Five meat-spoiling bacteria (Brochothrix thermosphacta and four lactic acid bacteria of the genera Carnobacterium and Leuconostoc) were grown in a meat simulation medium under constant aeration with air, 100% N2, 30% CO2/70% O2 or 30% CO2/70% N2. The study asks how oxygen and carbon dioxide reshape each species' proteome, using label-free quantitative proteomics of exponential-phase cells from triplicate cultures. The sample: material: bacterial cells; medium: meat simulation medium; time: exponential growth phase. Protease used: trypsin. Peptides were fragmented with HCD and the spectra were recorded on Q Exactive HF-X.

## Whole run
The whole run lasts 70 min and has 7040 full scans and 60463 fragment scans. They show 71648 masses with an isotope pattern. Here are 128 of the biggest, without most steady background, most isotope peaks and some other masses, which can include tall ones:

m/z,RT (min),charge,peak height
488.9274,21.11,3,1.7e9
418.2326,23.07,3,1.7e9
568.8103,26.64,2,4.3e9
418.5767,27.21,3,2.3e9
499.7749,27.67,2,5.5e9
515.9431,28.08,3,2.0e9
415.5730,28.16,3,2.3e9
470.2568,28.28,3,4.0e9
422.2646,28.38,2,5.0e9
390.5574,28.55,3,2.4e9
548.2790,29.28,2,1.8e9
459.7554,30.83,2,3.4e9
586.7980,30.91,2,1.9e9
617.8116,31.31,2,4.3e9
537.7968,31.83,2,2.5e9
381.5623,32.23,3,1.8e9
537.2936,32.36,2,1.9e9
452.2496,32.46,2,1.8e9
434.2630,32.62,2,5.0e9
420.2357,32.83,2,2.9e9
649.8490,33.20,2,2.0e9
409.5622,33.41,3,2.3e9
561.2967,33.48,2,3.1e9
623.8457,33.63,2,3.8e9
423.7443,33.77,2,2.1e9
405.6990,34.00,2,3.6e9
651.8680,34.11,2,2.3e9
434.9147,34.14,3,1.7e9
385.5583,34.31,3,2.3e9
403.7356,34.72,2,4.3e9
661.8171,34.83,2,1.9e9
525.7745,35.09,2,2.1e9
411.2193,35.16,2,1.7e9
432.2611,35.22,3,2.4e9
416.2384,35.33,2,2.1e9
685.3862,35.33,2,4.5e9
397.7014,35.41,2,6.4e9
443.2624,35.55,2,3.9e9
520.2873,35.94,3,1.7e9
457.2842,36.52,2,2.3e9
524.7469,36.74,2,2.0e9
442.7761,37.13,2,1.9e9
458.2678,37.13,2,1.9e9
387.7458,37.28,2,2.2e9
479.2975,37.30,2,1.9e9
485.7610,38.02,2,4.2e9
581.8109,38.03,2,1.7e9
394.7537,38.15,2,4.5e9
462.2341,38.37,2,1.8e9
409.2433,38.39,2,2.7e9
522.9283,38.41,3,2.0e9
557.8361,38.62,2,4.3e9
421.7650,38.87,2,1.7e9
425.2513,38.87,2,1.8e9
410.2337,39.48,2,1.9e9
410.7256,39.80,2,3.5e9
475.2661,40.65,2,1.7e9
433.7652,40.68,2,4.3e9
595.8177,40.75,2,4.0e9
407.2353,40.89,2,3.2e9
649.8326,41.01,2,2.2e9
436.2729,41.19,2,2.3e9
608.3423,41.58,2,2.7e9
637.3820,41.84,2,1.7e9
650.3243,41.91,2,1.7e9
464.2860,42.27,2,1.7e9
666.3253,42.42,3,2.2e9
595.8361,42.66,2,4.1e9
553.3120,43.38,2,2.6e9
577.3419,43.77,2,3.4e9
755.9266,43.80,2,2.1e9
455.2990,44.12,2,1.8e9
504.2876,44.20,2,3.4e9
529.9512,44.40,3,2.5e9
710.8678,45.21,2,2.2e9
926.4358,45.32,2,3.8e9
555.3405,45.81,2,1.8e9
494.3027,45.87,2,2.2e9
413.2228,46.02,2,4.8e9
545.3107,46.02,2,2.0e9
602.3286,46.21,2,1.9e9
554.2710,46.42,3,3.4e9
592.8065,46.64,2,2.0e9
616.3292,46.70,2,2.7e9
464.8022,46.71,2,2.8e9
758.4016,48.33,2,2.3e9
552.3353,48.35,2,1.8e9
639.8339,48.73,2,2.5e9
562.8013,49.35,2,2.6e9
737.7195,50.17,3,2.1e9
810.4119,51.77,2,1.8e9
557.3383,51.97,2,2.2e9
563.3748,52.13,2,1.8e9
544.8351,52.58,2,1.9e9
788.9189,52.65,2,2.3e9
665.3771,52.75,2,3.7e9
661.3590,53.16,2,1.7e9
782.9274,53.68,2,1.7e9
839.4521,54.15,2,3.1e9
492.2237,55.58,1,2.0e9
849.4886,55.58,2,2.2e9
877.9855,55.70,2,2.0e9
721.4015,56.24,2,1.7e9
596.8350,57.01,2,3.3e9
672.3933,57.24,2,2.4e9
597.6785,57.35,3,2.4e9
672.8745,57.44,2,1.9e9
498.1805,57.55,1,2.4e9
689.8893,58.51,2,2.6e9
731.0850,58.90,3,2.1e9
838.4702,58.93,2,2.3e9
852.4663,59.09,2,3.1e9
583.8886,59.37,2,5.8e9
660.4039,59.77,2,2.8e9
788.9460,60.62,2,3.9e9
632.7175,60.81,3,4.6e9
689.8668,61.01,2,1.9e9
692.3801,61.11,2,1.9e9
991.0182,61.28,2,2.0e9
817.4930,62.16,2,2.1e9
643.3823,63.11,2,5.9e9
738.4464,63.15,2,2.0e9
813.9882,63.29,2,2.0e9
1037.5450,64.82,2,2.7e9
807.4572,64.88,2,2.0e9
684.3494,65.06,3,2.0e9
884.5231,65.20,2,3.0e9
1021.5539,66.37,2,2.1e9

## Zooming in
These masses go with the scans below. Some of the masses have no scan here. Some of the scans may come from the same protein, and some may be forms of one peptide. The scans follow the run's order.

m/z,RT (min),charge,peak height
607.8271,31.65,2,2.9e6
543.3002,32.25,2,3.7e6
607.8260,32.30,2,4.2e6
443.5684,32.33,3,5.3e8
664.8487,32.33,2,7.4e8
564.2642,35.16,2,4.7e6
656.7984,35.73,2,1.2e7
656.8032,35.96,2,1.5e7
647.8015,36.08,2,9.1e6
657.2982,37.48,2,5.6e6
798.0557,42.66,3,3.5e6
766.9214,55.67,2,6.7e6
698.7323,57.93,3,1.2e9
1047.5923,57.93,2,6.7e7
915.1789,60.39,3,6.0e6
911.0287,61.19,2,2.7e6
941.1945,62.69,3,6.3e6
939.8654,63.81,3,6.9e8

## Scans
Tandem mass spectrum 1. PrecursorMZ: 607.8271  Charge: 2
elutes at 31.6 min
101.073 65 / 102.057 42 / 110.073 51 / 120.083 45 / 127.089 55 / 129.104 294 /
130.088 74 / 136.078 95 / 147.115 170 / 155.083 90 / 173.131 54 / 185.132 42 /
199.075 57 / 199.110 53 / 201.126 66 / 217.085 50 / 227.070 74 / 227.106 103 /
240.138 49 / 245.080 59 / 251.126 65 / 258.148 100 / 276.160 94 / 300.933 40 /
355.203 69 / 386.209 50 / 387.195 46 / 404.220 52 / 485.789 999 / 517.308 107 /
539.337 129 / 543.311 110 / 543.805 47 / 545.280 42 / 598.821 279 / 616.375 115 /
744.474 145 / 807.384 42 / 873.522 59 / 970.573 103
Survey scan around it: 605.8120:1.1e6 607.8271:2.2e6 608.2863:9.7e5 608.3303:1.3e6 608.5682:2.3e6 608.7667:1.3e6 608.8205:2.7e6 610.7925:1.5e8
Plausible peptides: {"EDPEKVIQEK": 0.99}
Protein: Alcohol dehydrogenase (adhP, A0A2X0PXZ1)
Peak labels:
101.073 65 [immonium Q] / 102.057 42 [a1] / 110.073 51 [none] / 120.083 45 [none] / 127.089 55 [none] / 129.104 294 [y1-H2O] /
130.088 74 [y1-NH3] / 136.078 95 [none] / 147.115 170 [y1] / 155.083 90 [none] / 173.131 54 [none] / 185.132 42 [none] /
199.075 57 [none] / 199.110 53 [int. PE-CO] / 201.126 66 [none] / 217.085 50 [a2] / 227.070 74 [b2-H2O] / 227.106 103 [int. PE] /
240.138 49 [none] / 245.080 59 [b2] / 251.126 65 [none] / 258.148 100 [y2-H2O] / 276.160 94 [y2] / 300.933 40 [none] /
355.203 69 [int. PEK] / 386.209 50 [y3-H2O] / 387.195 46 [y3-NH3] / 404.220 52 [y3] / 485.789 999 [y8²⁺] / 517.308 107 [y4] /
539.337 129 [none] / 543.311 110 [none] / 543.805 47 [none] / 545.280 42 [none] / 598.821 279 [parent-H2O²⁺] / 616.375 115 [y5] /
744.474 145 [y6] / 807.384 42 [none] / 873.522 59 [y7] / 970.573 103 [y8]

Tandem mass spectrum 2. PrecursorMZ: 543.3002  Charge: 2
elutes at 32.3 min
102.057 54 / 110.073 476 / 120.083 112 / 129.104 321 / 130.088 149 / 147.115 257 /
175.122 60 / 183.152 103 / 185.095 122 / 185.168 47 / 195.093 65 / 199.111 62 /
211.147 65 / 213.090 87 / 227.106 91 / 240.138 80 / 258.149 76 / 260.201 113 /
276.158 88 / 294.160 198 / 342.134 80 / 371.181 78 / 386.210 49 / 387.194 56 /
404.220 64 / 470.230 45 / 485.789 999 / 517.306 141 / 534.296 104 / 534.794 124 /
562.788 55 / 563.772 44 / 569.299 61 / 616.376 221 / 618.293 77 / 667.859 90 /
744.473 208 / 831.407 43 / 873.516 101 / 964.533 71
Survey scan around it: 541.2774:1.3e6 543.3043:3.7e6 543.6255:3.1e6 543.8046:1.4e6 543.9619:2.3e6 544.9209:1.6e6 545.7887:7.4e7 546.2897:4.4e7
Against scan 1, the neutral mass is about 129.05 Da lighter. The peaks in common include that scan's y1, y2, y3, y4, y5, y6, y7 and y8²⁺.
Plausible peptides: {"DPEKVIQEK": 0.99}
Protein: Alcohol dehydrogenase (adhP, A0A2X0PXZ1)
Peak labels:
102.057 54 [immonium E] / 110.073 476 [none] / 120.083 112 [none] / 129.104 321 [y1-H2O] / 130.088 149 [y1-NH3] / 147.115 257 [y1] /
175.122 60 [none] / 183.152 103 [none] / 185.095 122 [a2] / 185.168 47 [none] / 195.093 65 [none] / 199.111 62 [none] /
211.147 65 [none] / 213.090 87 [b2] / 227.106 91 [b4-NH3²⁺] / 240.138 80 [none] / 258.149 76 [y2-H2O] / 260.201 113 [none] /
276.158 88 [y2] / 294.160 198 [none] / 342.134 80 [b3] / 371.181 78 [none] / 386.210 49 [y3-H2O] / 387.194 56 [y3-NH3] /
404.220 64 [y3] / 470.230 45 [b4] / 485.789 999 [y8²⁺] / 517.306 141 [y4] / 534.296 104 [parent-H2O²⁺] / 534.794 124 [parent-NH3²⁺] /
562.788 55 [none] / 563.772 44 [none] / 569.299 61 [b5] / 616.376 221 [y5] / 618.293 77 [none] / 667.859 90 [none] /
744.473 208 [y6] / 831.407 43 [none] / 873.516 101 [y7] / 964.533 71 [none]

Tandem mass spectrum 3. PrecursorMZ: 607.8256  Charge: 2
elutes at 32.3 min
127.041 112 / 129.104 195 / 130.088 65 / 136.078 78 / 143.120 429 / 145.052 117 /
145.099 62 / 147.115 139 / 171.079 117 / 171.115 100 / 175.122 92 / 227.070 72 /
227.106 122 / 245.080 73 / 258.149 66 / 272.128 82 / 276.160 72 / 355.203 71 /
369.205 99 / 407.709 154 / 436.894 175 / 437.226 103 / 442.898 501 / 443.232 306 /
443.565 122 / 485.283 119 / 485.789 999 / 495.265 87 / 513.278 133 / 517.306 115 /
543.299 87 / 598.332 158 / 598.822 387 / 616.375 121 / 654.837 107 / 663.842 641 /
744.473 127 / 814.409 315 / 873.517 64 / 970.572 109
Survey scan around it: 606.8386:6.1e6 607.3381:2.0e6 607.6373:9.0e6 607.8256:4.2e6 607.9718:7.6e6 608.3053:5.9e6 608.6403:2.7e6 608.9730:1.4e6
The same precursor as scan 1. Shared peaks include that scan's y1, y2, y4, y5, y6, y7, y8 and y8²⁺.
Plausible peptides: {"EDPEKVIQEK": 0.99}
Protein: Alcohol dehydrogenase (adhP, A0A2X0PXZ1)
Peak labels:
127.041 112 [none] / 129.104 195 [y1-H2O] / 130.088 65 [y1-NH3] / 136.078 78 [none] / 143.120 429 [none] / 145.052 117 [none] /
145.099 62 [none] / 147.115 139 [y1] / 171.079 117 [none] / 171.115 100 [none] / 175.122 92 [none] / 227.070 72 [b2-H2O] /
227.106 122 [none] / 245.080 73 [b2] / 258.149 66 [y2-H2O] / 272.128 82 [none] / 276.160 72 [y2] / 355.203 71 [int. PEK] /
369.205 99 [none] / 407.709 154 [none] / 436.894 175 [none] / 437.226 103 [none] / 442.898 501 [none] / 443.232 306 [none] /
443.565 122 [none] / 485.283 119 [none] / 485.789 999 [y8²⁺] / 495.265 87 [none] / 513.278 133 [none] / 517.306 115 [y4] /
543.299 87 [y9²⁺] / 598.332 158 [none] / 598.822 387 [parent-H2O²⁺] / 616.375 121 [y5] / 654.837 107 [none] / 663.842 641 [none] /
744.473 127 [y6] / 814.409 315 [none] / 873.517 64 [y7] / 970.572 109 [y8]

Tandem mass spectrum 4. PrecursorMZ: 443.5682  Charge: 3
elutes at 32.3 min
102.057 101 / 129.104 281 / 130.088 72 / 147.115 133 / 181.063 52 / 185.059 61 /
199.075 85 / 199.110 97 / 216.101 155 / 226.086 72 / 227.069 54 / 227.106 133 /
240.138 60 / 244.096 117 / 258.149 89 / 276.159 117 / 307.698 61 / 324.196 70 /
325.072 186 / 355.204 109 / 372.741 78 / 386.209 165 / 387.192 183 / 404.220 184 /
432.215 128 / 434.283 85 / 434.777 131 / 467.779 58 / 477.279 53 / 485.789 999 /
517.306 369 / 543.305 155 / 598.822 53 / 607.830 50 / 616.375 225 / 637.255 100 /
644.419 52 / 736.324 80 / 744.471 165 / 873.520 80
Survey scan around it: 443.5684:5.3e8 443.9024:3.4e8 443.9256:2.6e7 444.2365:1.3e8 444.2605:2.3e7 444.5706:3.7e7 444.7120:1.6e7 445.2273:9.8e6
Relative to scan 1, this peptide measures about 114.04 Da heavier. The peaks in common include that scan's y1, y2, y3, y4, y5, y6, y7 and y8²⁺.
Plausible peptides: {"NEDPEKVIQEK": 0.99}
Protein: Alcohol dehydrogenase (adhP, A0A2X0PXZ1)
Peak labels:
102.057 101 [immonium E] / 129.104 281 [y1-H2O] / 130.088 72 [y1-NH3] / 147.115 133 [y1] / 181.063 52 [none] / 185.059 61 [none] /
199.075 85 [none] / 199.110 97 [int. PE-CO] / 216.101 155 [a2] / 226.086 72 [b2-H2O] / 227.069 54 [b2-NH3] / 227.106 133 [int. PE] /
240.138 60 [none] / 244.096 117 [b2] / 258.149 89 [y2-H2O] / 276.159 117 [y2] / 307.698 61 [none] / 324.196 70 [y8³⁺] /
325.072 186 [none] / 355.204 109 [int. PEK] / 372.741 78 [y6²⁺] / 386.209 165 [y3-H2O] / 387.192 183 [y3-NH3] / 404.220 184 [y3] /
432.215 128 [none] / 434.283 85 [none] / 434.777 131 [none] / 467.779 58 [none] / 477.279 53 [y8-NH3²⁺] / 485.789 999 [y8²⁺] /
517.306 369 [y4] / 543.305 155 [y9²⁺] / 598.822 53 [y10-H2O²⁺] / 607.830 50 [y10²⁺] / 616.375 225 [y5] / 637.255 100 [none] /
644.419 52 [none] / 736.324 80 [none] / 744.471 165 [y6] / 873.520 80 [y7]

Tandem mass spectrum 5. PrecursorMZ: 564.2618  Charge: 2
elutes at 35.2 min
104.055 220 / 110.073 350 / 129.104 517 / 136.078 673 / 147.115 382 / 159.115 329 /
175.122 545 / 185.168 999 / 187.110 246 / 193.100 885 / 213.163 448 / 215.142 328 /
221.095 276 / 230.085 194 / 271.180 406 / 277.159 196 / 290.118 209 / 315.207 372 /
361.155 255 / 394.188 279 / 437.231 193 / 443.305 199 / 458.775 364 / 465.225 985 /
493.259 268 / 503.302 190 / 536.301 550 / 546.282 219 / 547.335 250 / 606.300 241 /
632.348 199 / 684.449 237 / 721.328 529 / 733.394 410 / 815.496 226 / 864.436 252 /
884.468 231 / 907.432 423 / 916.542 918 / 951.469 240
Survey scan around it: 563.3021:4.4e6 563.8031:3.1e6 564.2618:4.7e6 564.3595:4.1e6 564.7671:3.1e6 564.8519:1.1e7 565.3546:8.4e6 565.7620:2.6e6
Plausible peptides: {"GYSVDGAMAEK": 0.85, "another sequence or form": 0.15}
Protein: Alcohol dehydrogenase (adhP, A0A2X0PXZ1)
Peak labels:
104.055 220 [immonium M] / 110.073 350 [none] / 129.104 517 [y1-H2O] / 136.078 673 [immonium Y] / 147.115 382 [y1] / 159.115 329 [none] /
175.122 545 [none] / 185.168 999 [none] / 187.110 246 [none] / 193.100 885 [a2] / 213.163 448 [none] / 215.142 328 [none] /
221.095 276 [b2] / 230.085 194 [none] / 271.180 406 [none] / 277.159 196 [none] / 290.118 209 [b3-H2O] / 315.207 372 [none] /
361.155 255 [none] / 394.188 279 [none] / 437.231 193 [none] / 443.305 199 [none] / 458.775 364 [none] / 465.225 985 [none] /
493.259 268 [none] / 503.302 190 [none] / 536.301 550 [none] / 546.282 219 [none] / 547.335 250 [none] / 606.300 241 [y6] /
632.348 199 [none] / 684.449 237 [none] / 721.328 529 [y7] / 733.394 410 [none] / 815.496 226 [none] / 864.436 252 [none] /
884.468 231 [none] / 907.432 423 [y9] / 916.542 918 [none] / 951.469 240 [none]

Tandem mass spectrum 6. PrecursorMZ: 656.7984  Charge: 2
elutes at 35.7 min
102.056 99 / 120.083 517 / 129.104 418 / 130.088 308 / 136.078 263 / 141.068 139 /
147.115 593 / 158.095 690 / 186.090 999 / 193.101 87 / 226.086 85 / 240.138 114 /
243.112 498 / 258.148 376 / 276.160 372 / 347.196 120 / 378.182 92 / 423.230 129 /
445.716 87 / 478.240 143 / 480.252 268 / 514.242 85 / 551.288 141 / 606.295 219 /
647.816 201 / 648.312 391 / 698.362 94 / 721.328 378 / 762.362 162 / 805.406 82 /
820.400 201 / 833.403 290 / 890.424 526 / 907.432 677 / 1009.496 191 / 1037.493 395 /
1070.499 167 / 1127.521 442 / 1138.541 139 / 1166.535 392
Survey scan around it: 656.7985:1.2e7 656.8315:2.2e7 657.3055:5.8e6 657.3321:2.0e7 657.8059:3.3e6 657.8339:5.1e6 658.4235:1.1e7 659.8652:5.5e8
Compared with scan 5, the neutral mass is about 185.07 Da heavier. Recurring here: that scan's y1, y6, y7 and y9.
Plausible peptides: {"NAGYSVDGAMAEK": 0.90}
Protein: Alcohol dehydrogenase (adhP, A0A2X0PXZ1)
Peak labels:
102.056 99 [immonium E] / 120.083 517 [none] / 129.104 418 [y1-H2O] / 130.088 308 [y1-NH3] / 136.078 263 [immonium Y] / 141.068 139 [none] /
147.115 593 [y1] / 158.095 690 [a2] / 186.090 999 [b2] / 193.101 87 [none] / 226.086 85 [b3-NH3] / 240.138 114 [none] /
243.112 498 [b3] / 258.148 376 [y2-H2O] / 276.160 372 [y2] / 347.196 120 [y3] / 378.182 92 [none] / 423.230 129 [none] /
445.716 87 [none] / 478.240 143 [y4] / 480.252 268 [none] / 514.242 85 [none] / 551.288 141 [none] / 606.295 219 [y6] /
647.816 201 [none] / 648.312 391 [none] / 698.362 94 [none] / 721.328 378 [y7] / 762.362 162 [none] / 805.406 82 [none] /
820.400 201 [y8] / 833.403 290 [none] / 890.424 526 [none] / 907.432 677 [y9] / 1009.496 191 [none] / 1037.493 395 [none] /
1070.499 167 [y10] / 1127.521 442 [y11] / 1138.541 139 [none] / 1166.535 392 [none]

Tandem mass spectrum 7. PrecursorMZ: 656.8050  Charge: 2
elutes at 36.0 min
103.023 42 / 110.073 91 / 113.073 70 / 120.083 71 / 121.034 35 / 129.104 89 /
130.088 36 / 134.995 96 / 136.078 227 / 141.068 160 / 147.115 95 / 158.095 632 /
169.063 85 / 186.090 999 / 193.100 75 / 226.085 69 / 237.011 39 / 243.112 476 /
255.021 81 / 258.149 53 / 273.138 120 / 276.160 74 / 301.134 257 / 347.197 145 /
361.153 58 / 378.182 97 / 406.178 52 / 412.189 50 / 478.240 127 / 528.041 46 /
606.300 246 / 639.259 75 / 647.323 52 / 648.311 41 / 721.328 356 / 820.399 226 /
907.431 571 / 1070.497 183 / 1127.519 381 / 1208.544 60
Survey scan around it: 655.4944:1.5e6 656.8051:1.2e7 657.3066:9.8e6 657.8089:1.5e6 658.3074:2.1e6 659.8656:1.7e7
The same precursor as scan 6 and at about the same time. Recurring here: scan 6's y3, y4, y6, y7, y8, y9, y10 and y11.
Plausible peptides: {"NAGYSVDGAMAEK": 0.99}
Protein: Alcohol dehydrogenase (adhP, A0A2X0PXZ1)
Peak labels:
103.023 42 [none] / 110.073 91 [none] / 113.073 70 [none] / 120.083 71 [none] / 121.034 35 [none] / 129.104 89 [y1-H2O] /
130.088 36 [y1-NH3] / 134.995 96 [none] / 136.078 227 [immonium Y] / 141.068 160 [none] / 147.115 95 [y1] / 158.095 632 [a2] /
169.063 85 [b2-NH3] / 186.090 999 [b2] / 193.100 75 [none] / 226.085 69 [b3-NH3] / 237.011 39 [none] / 243.112 476 [b3] /
255.021 81 [none] / 258.149 53 [y2-H2O] / 273.138 120 [none] / 276.160 74 [y2] / 301.134 257 [none] / 347.197 145 [y3] /
361.153 58 [none] / 378.182 97 [a4] / 406.178 52 [b4] / 412.189 50 [none] / 478.240 127 [y4] / 528.041 46 [none] /
606.300 246 [y6] / 639.259 75 [none] / 647.323 52 [none] / 648.311 41 [none] / 721.328 356 [y7] / 820.399 226 [y8] /
907.431 571 [y9] / 1070.497 183 [y10] / 1127.519 381 [y11] / 1208.544 60 [none]

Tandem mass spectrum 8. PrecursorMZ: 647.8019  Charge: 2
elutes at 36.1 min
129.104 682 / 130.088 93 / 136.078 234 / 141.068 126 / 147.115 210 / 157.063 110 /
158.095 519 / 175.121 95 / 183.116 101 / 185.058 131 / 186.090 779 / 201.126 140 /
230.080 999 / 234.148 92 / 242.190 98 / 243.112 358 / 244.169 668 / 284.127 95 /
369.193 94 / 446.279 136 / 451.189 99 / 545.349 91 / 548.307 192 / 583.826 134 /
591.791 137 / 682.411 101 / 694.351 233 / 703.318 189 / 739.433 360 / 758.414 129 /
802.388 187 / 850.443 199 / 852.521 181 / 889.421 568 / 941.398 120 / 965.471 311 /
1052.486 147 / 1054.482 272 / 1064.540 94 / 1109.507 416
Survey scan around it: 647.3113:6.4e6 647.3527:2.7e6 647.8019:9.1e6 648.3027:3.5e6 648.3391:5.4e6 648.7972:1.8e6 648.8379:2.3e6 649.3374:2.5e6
Compared with scan 6, this peptide measures about 17.99 Da lighter. Recurring here: that scan's b2, b3 and y1. Moved by the same mass: that scan's y9 to 889.421, y10 to 1052.486, y11 to 1109.507.
Plausible peptides: {"NAGYSVD[-18.0106]GAMAEK": 0.55, "NAGYSVDGAMAE[-18.0106]K": 0.30, "another sequence or form": 0.15}
Same sequence; the site is what is uncertain.
Protein: Alcohol dehydrogenase (adhP, A0A2X0PXZ1)
Peak labels for the first candidate:
129.104 682 [y1-H2O] / 130.088 93 [y1-NH3] / 136.078 234 [immonium Y] / 141.068 126 [none] / 147.115 210 [y1] / 157.063 110 [none] /
158.095 519 [a2] / 175.121 95 [none] / 183.116 101 [none] / 185.058 131 [none] / 186.090 779 [b2] / 201.126 140 [none] /
230.080 999 [none] / 234.148 92 [none] / 242.190 98 [none] / 243.112 358 [b3] / 244.169 668 [none] / 284.127 95 [int. SVD[-18.0106]] /
369.193 94 [none] / 446.279 136 [none] / 451.189 99 [none] / 545.349 91 [none] / 548.307 192 [none] / 583.826 134 [none] /
591.791 137 [none] / 682.411 101 [none] / 694.351 233 [none] / 703.318 189 [y7] / 739.433 360 [none] / 758.414 129 [none] /
802.388 187 [y8] / 850.443 199 [none] / 852.521 181 [none] / 889.421 568 [y9] / 941.398 120 [none] / 965.471 311 [none] /
1052.486 147 [y10] / 1054.482 272 [none] / 1064.540 94 [none] / 1109.507 416 [y11]

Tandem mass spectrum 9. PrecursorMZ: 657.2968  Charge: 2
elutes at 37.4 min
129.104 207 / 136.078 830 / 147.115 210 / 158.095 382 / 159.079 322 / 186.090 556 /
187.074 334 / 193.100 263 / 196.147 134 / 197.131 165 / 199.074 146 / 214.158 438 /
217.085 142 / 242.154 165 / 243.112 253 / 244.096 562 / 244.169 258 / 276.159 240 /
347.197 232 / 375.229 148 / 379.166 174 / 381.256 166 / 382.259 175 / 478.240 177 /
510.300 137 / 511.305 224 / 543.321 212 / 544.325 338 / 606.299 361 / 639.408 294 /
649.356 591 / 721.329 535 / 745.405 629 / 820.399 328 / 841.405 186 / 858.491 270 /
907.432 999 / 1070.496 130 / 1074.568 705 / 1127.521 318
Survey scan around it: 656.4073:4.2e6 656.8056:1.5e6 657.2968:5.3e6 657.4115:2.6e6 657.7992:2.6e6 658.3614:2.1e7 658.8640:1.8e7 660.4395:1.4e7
Compared with scan 7, this peptide measures about 0.98 Da heavier. Shared peaks include that scan's y3, y4, y6, y7, y8, y9, y10 and y11. Moved by the same mass: scan 7's b2 to 187.074, b3 to 244.096.
Plausible peptides: {"N[+0.9840]AGYSVDGAMAEK": 0.95}
Protein: Alcohol dehydrogenase (adhP, A0A2X0PXZ1)
Peak labels:
129.104 207 [y1-H2O] / 136.078 830 [immonium Y] / 147.115 210 [y1] / 158.095 382 [none] / 159.079 322 [a2] / 186.090 556 [none] /
187.074 334 [b2] / 193.100 263 [none] / 196.147 134 [none] / 197.131 165 [none] / 199.074 146 [none] / 214.158 438 [none] /
217.085 142 [none] / 242.154 165 [none] / 243.112 253 [none] / 244.096 562 [b3] / 244.169 258 [none] / 276.159 240 [y2] /
347.197 232 [y3] / 375.229 148 [none] / 379.166 174 [int. AGYS] / 381.256 166 [none] / 382.259 175 [none] / 478.240 177 [y4] /
510.300 137 [none] / 511.305 224 [none] / 543.321 212 [none] / 544.325 338 [none] / 606.299 361 [y6] / 639.408 294 [none] /
649.356 591 [none] / 721.329 535 [y7] / 745.405 629 [none] / 820.399 328 [y8] / 841.405 186 [none] / 858.491 270 [none] /
907.432 999 [y9] / 1070.496 130 [y10] / 1074.568 705 [none] / 1127.521 318 [y11]

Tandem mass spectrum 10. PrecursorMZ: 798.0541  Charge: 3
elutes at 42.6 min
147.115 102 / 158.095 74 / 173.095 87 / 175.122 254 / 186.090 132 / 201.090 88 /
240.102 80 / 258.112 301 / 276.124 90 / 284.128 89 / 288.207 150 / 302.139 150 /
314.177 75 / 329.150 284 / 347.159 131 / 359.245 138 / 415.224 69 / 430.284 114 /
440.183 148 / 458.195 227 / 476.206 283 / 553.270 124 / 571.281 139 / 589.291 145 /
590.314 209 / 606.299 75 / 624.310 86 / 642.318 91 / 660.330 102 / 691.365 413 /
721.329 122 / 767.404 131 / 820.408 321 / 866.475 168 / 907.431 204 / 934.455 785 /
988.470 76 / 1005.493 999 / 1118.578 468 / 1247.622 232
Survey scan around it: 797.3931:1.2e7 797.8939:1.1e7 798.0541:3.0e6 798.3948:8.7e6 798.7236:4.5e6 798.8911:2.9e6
Plausible peptides: {"NAGYSVDGAM[+15.9949]AEKCIVTADYAVK": 0.60, "another sequence or form": 0.40}
Protein: Alcohol dehydrogenase (adhP, A0A2X0PXZ1), if the peptide is right
Peak labels:
147.115 102 [y1] / 158.095 74 [a2] / 173.095 87 [none] / 175.122 254 [none] / 186.090 132 [b2] / 201.090 88 [none] /
240.102 80 [none] / 258.112 301 [none] / 276.124 90 [none] / 284.128 89 [none] / 288.207 150 [none] / 302.139 150 [none] /
314.177 75 [none] / 329.150 284 [none] / 347.159 131 [none] / 359.245 138 [none] / 415.224 69 [none] / 430.284 114 [none] /
440.183 148 [none] / 458.195 227 [none] / 476.206 283 [none] / 553.270 124 [none] / 571.281 139 [none] / 589.291 145 [none] /
590.314 209 [none] / 606.299 75 [none] / 624.310 86 [none] / 642.318 91 [none] / 660.330 102 [none] / 691.365 413 [none] /
721.329 122 [none] / 767.404 131 [y7] / 820.408 321 [none] / 866.475 168 [y8] / 907.431 204 [none] / 934.455 785 [none] /
988.470 76 [none] / 1005.493 999 [none] / 1118.578 468 [none] / 1247.622 232 [none]

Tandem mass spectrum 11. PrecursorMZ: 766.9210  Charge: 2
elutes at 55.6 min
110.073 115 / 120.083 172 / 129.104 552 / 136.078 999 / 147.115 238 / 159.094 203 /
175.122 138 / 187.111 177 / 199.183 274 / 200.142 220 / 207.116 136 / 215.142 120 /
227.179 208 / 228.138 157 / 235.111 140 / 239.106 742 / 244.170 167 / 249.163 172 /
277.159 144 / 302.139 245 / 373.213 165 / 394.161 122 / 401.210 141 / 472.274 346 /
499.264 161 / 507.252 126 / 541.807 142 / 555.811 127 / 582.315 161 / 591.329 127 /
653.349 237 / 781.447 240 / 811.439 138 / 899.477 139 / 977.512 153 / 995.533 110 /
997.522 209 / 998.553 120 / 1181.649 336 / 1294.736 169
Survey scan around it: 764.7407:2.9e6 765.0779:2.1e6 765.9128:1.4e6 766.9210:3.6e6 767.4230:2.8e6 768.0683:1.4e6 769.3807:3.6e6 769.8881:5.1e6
Plausible peptides: {"VSDVKPGQWLAIYG": 0.80, "VSDVKPGQWIAIYG": 0.15}
Leucine and isoleucine cannot be told apart here.
Protein: Alcohol dehydrogenase (adhP, A0A2X0PXZ1)
Peak labels for the first candidate:
110.073 115 [none] / 120.083 172 [none] / 129.104 552 [none] / 136.078 999 [immonium Y] / 147.115 238 [none] / 159.094 203 [immonium W] /
175.122 138 [none] / 187.111 177 [b2] / 199.183 274 [none] / 200.142 220 [none] / 207.116 136 [none] / 215.142 120 [none] /
227.179 208 [none] / 228.138 157 [none] / 235.111 140 [none] / 239.106 742 [y2] / 244.170 167 [none] / 249.163 172 [int. IY-CO] /
277.159 144 [int. IY] / 302.139 245 [b3] / 373.213 165 [a4] / 394.161 122 [none] / 401.210 141 [b4] / 472.274 346 [none] /
499.264 161 [b9²⁺] / 507.252 126 [none] / 541.807 142 [none] / 555.811 127 [b10²⁺] / 582.315 161 [b11-H2O²⁺] / 591.329 127 [b11²⁺] /
653.349 237 [int. PGQWLA] / 781.447 240 [none] / 811.439 138 [b8] / 899.477 139 [none] / 977.512 153 [none] / 995.533 110 [none] /
997.522 209 [b9] / 998.553 120 [none] / 1181.649 336 [b11] / 1294.736 169 [b12]

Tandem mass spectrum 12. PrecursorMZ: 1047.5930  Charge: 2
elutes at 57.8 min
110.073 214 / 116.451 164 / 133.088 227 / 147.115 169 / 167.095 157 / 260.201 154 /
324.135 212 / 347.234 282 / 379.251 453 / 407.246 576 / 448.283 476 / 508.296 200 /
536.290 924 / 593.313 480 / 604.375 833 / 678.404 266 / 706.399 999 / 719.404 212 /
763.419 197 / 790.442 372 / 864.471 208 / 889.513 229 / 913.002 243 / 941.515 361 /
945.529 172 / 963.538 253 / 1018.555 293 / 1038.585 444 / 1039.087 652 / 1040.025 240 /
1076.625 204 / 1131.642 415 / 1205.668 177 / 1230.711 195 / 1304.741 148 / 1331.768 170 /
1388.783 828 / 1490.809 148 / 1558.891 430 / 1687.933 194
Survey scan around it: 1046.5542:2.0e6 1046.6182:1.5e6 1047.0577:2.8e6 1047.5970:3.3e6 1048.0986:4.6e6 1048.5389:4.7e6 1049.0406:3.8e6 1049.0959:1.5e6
Plausible peptides: {"VLGHEGIGTVIEVADGVTSLK": 0.99}
Protein: Alcohol dehydrogenase (adhP, A0A2X0PXZ1)
Peak labels:
110.073 214 [immonium H] / 116.451 164 [none] / 133.088 227 [none] / 147.115 169 [y1] / 167.095 157 [none] / 260.201 154 [y2] /
324.135 212 [int. GHE] / 347.234 282 [y3] / 379.251 453 [a4] / 407.246 576 [b4] / 448.283 476 [y4] / 508.296 200 [a5] /
536.290 924 [b5] / 593.313 480 [b6] / 604.375 833 [y6] / 678.404 266 [a7] / 706.399 999 [b7] / 719.404 212 [y7] /
763.419 197 [b8] / 790.442 372 [y8] / 864.471 208 [b9] / 889.513 229 [y9] / 913.002 243 [y18²⁺] / 941.515 361 [y19²⁺] /
945.529 172 [b10-H2O] / 963.538 253 [b10] / 1018.555 293 [y10] / 1038.585 444 [parent-H2O²⁺] / 1039.087 652 [parent-NH3²⁺] / 1040.025 240 [none] /
1076.625 204 [b11] / 1131.642 415 [y11] / 1205.668 177 [b12] / 1230.711 195 [y12] / 1304.741 148 [b13] / 1331.768 170 [y13] /
1388.783 828 [y14] / 1490.809 148 [b15] / 1558.891 430 [y16] / 1687.933 194 [y17]

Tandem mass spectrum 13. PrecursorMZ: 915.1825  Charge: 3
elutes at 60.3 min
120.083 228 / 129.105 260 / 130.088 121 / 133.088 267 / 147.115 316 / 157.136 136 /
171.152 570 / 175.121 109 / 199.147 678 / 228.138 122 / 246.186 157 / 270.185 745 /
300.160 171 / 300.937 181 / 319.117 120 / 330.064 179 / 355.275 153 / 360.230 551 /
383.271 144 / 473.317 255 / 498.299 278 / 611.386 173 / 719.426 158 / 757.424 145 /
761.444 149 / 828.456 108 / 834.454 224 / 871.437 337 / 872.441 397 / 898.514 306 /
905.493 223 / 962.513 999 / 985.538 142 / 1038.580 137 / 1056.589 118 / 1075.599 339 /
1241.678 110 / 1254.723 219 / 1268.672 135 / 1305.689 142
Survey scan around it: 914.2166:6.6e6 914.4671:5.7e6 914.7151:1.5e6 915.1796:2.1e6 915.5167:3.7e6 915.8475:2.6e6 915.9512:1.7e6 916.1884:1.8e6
Plausible peptides: {"VVAIDISDEKLALATELGADM[+15.9949]VINVK": 0.99}
Protein: Alcohol dehydrogenase (adhP, A0A2X0PXZ1)
Peak labels:
120.083 228 [none] / 129.105 260 [y1-H2O] / 130.088 121 [y1-NH3] / 133.088 267 [none] / 147.115 316 [y1] / 157.136 136 [none] /
171.152 570 [a2] / 175.121 109 [none] / 199.147 678 [b2] / 228.138 122 [int. IN] / 246.186 157 [y2] / 270.185 745 [b3] /
300.160 171 [int. AID] / 300.937 181 [none] / 319.117 120 [none] / 330.064 179 [none] / 355.275 153 [a4] / 360.230 551 [y3] /
383.271 144 [b4] / 473.317 255 [y4] / 498.299 278 [b5] / 611.386 173 [b6] / 719.426 158 [y6] / 757.424 145 [none] /
761.444 149 [b15-H2O²⁺] / 828.456 108 [none] / 834.454 224 [y7] / 871.437 337 [none] / 872.441 397 [none] / 898.514 306 [y9-CH4SO] /
905.493 223 [y8] / 962.513 999 [y9] / 985.538 142 [none] / 1038.580 137 [none] / 1056.589 118 [none] / 1075.599 339 [y10] /
1241.678 110 [none] / 1254.723 219 [b12] / 1268.672 135 [none] / 1305.689 142 [y12]

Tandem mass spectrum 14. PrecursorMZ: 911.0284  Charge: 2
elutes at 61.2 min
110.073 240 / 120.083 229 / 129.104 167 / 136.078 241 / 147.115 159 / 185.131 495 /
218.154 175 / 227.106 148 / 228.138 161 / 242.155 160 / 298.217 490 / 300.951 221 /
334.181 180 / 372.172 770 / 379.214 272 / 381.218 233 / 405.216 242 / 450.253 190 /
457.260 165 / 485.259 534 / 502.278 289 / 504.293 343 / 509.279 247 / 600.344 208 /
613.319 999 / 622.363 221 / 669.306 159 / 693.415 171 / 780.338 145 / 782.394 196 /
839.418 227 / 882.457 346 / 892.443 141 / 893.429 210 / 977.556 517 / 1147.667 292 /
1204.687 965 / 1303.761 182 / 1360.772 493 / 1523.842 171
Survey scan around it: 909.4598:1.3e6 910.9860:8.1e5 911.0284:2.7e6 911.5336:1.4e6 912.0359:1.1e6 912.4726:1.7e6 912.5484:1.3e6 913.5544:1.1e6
Plausible peptides: {"LAIYGVGGLGNLALQYAK": 0.99}
Protein: Alcohol dehydrogenase (adhP, A0A2X0PXZ1)
Peak labels:
110.073 240 [none] / 120.083 229 [none] / 129.104 167 [y1-H2O] / 136.078 241 [immonium Y] / 147.115 159 [y1] / 185.131 495 [b2] /
218.154 175 [y2] / 227.106 148 [none] / 228.138 161 [int. NL] / 242.155 160 [int. LQ] / 298.217 490 [b3] / 300.951 221 [none] /
334.181 180 [int. IYG] / 372.172 770 [none] / 379.214 272 [none] / 381.218 233 [y3] / 405.216 242 [none] / 450.253 190 [none] /
457.260 165 [none] / 485.259 534 [none] / 502.278 289 [none] / 504.293 343 [none] / 509.279 247 [y4] / 600.344 208 [none] /
613.319 999 [none] / 622.363 221 [y5] / 669.306 159 [none] / 693.415 171 [none] / 780.338 145 [none] / 782.394 196 [none] /
839.418 227 [none] / 882.457 346 [none] / 892.443 141 [none] / 893.429 210 [none] / 977.556 517 [y9] / 1147.667 292 [y11] /
1204.687 965 [y12] / 1303.761 182 [y13] / 1360.772 493 [y14] / 1523.842 171 [y15]

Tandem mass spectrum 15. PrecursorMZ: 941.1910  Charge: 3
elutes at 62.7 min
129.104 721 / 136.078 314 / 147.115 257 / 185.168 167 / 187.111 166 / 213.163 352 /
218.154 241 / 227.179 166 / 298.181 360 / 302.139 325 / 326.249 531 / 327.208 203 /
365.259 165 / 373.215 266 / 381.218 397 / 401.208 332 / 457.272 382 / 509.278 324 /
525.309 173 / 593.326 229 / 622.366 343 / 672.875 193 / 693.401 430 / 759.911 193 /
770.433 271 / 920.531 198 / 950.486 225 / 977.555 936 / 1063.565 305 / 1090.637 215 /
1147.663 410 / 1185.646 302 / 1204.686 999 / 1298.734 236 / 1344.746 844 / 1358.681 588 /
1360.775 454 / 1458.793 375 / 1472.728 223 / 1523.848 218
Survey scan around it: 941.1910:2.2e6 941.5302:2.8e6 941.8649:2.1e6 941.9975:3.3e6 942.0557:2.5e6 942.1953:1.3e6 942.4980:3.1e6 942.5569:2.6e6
Against scan 14, this peptide measures about 1000.51 Da heavier. The peaks in common include scan 14's y3, y4, y5, y9, y11, y12, y14 and y15. Moved by the same mass: that scan's b2 to 1185.646 (b11 here), b3 to 1298.734 (b12 here).
Plausible peptides: {"VSDVKPGQW[+3.9949]LAIYGVGGLGNLALQYAK": 0.80, "another sequence or form": 0.20}
Protein: Alcohol dehydrogenase (adhP, A0A2X0PXZ1), if the peptide is right
Peak labels:
129.104 721 [y1-H2O] / 136.078 314 [immonium Y] / 147.115 257 [y1] / 185.168 167 [none] / 187.111 166 [b2] / 213.163 352 [none] /
218.154 241 [y2] / 227.179 166 [none] / 298.181 360 [none] / 302.139 325 [b3] / 326.249 531 [none] / 327.208 203 [int. VGGL] /
365.259 165 [none] / 373.215 266 [a4] / 381.218 397 [y3] / 401.208 332 [b4] / 457.272 382 [none] / 509.278 324 [y4] /
525.309 173 [none] / 593.326 229 [b11²⁺] / 622.366 343 [y5] / 672.875 193 [none] / 693.401 430 [y6] / 759.911 193 [b14²⁺] /
770.433 271 [none] / 920.531 198 [y8] / 950.486 225 [none] / 977.555 936 [y9] / 1063.565 305 [none] / 1090.637 215 [y10] /
1147.663 410 [y11] / 1185.646 302 [b11] / 1204.686 999 [y12] / 1298.734 236 [b12] / 1344.746 844 [none] / 1358.681 588 [none] /
1360.775 454 [y14] / 1458.793 375 [none] / 1472.728 223 [none] / 1523.848 218 [y15]

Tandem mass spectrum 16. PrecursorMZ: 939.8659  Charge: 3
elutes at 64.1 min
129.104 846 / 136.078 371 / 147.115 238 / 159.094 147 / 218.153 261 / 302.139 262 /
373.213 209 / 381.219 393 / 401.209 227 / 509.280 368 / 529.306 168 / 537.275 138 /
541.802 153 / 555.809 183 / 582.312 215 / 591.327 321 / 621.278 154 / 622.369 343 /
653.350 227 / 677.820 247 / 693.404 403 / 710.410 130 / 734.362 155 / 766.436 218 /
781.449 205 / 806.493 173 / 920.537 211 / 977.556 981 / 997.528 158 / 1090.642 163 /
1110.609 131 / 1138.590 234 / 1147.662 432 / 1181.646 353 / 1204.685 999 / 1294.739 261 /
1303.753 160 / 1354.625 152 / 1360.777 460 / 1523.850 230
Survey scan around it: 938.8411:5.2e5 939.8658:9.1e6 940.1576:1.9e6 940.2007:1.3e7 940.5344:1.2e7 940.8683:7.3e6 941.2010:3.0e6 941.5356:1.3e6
Compared with scan 14, this peptide measures about 996.53 Da heavier. Shared peaks include scan 14's y4, y5, y9, y11, y12, y13, y14 and y15. Shifted by that mass: that scan's b2 to 1181.646 (b11 here), b3 to 1294.739 (b12 here).
Plausible peptides: {"VSDVKPGQWLAIYGVGGLGNLALQYAK": 0.99}
Protein: Alcohol dehydrogenase (adhP, A0A2X0PXZ1)
Peak labels:
129.104 846 [y1-H2O] / 136.078 371 [immonium Y] / 147.115 238 [y1] / 159.094 147 [immonium W] / 218.153 261 [y2] / 302.139 262 [b3] /
373.213 209 [a4] / 381.219 393 [y3] / 401.209 227 [b4] / 509.280 368 [y4] / 529.306 168 [b5] / 537.275 138 [none] /
541.802 153 [none] / 555.809 183 [b10²⁺] / 582.312 215 [int. PGQWL] / 591.327 321 [b11²⁺] / 621.278 154 [none] / 622.369 343 [y5] /
653.350 227 [int. PGQWLA] / 677.820 247 [none] / 693.404 403 [y6] / 710.410 130 [none] / 734.362 155 [none] / 766.436 218 [none] /
781.449 205 [none] / 806.493 173 [y7] / 920.537 211 [y8] / 977.556 981 [y9] / 997.528 158 [b9] / 1090.642 163 [y10] /
1110.609 131 [b10] / 1138.590 234 [none] / 1147.662 432 [y11] / 1181.646 353 [b11] / 1204.685 999 [y12] / 1294.739 261 [b12] /
1303.753 160 [y13] / 1354.625 152 [none] / 1360.777 460 [y14] / 1523.850 230 [y15]

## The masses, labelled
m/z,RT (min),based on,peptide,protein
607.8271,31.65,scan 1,EDPEKVIQEK,adhP
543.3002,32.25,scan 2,DPEKVIQEK,adhP
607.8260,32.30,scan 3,EDPEKVIQEK,adhP
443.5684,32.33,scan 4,NEDPEKVIQEK,adhP
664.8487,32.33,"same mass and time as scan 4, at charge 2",NEDPEKVIQEK,adhP
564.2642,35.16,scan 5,GYSVDGAMAEK,adhP
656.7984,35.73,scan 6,NAGYSVDGAMAEK,adhP
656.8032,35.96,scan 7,NAGYSVDGAMAEK,adhP
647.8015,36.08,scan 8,NAGYSVD[-18.0106]GAMAEK (site uncertain),adhP
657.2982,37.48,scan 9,N[+0.9840]AGYSVDGAMAEK,adhP
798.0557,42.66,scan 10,NAGYSVDGAM[+15.9949]AEKCIVTADYAVK (uncertain),"adhP, if the peptide is right"
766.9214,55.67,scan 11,VSDVKPGQWLAIYG (I or L uncertain),adhP
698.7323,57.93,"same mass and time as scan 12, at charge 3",VLGHEGIGTVIEVADGVTSLK,adhP
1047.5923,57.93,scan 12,VLGHEGIGTVIEVADGVTSLK,adhP
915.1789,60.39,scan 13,VVAIDISDEKLALATELGADM[+15.9949]VINVK,adhP
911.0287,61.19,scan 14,LAIYGVGGLGNLALQYAK,adhP
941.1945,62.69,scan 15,VSDVKPGQW[+3.9949]LAIYGVGGLGNLALQYAK (uncertain),"adhP, if the peptide is right"
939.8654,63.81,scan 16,VSDVKPGQWLAIYGVGGLGNLALQYAK,adhP

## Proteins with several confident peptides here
- Scans 1, 2, 3, 4, 5, 6, 7, 8, 9, 11, 12, 13, 14 and 16: 10 peptides of Alcohol dehydrogenase (adhP, A0A2X0PXZ1). These scans cover residues 57-77, 110-122, 158-184 and 191-227 of its 338 residues. Scans 10 and 15 may belong here too.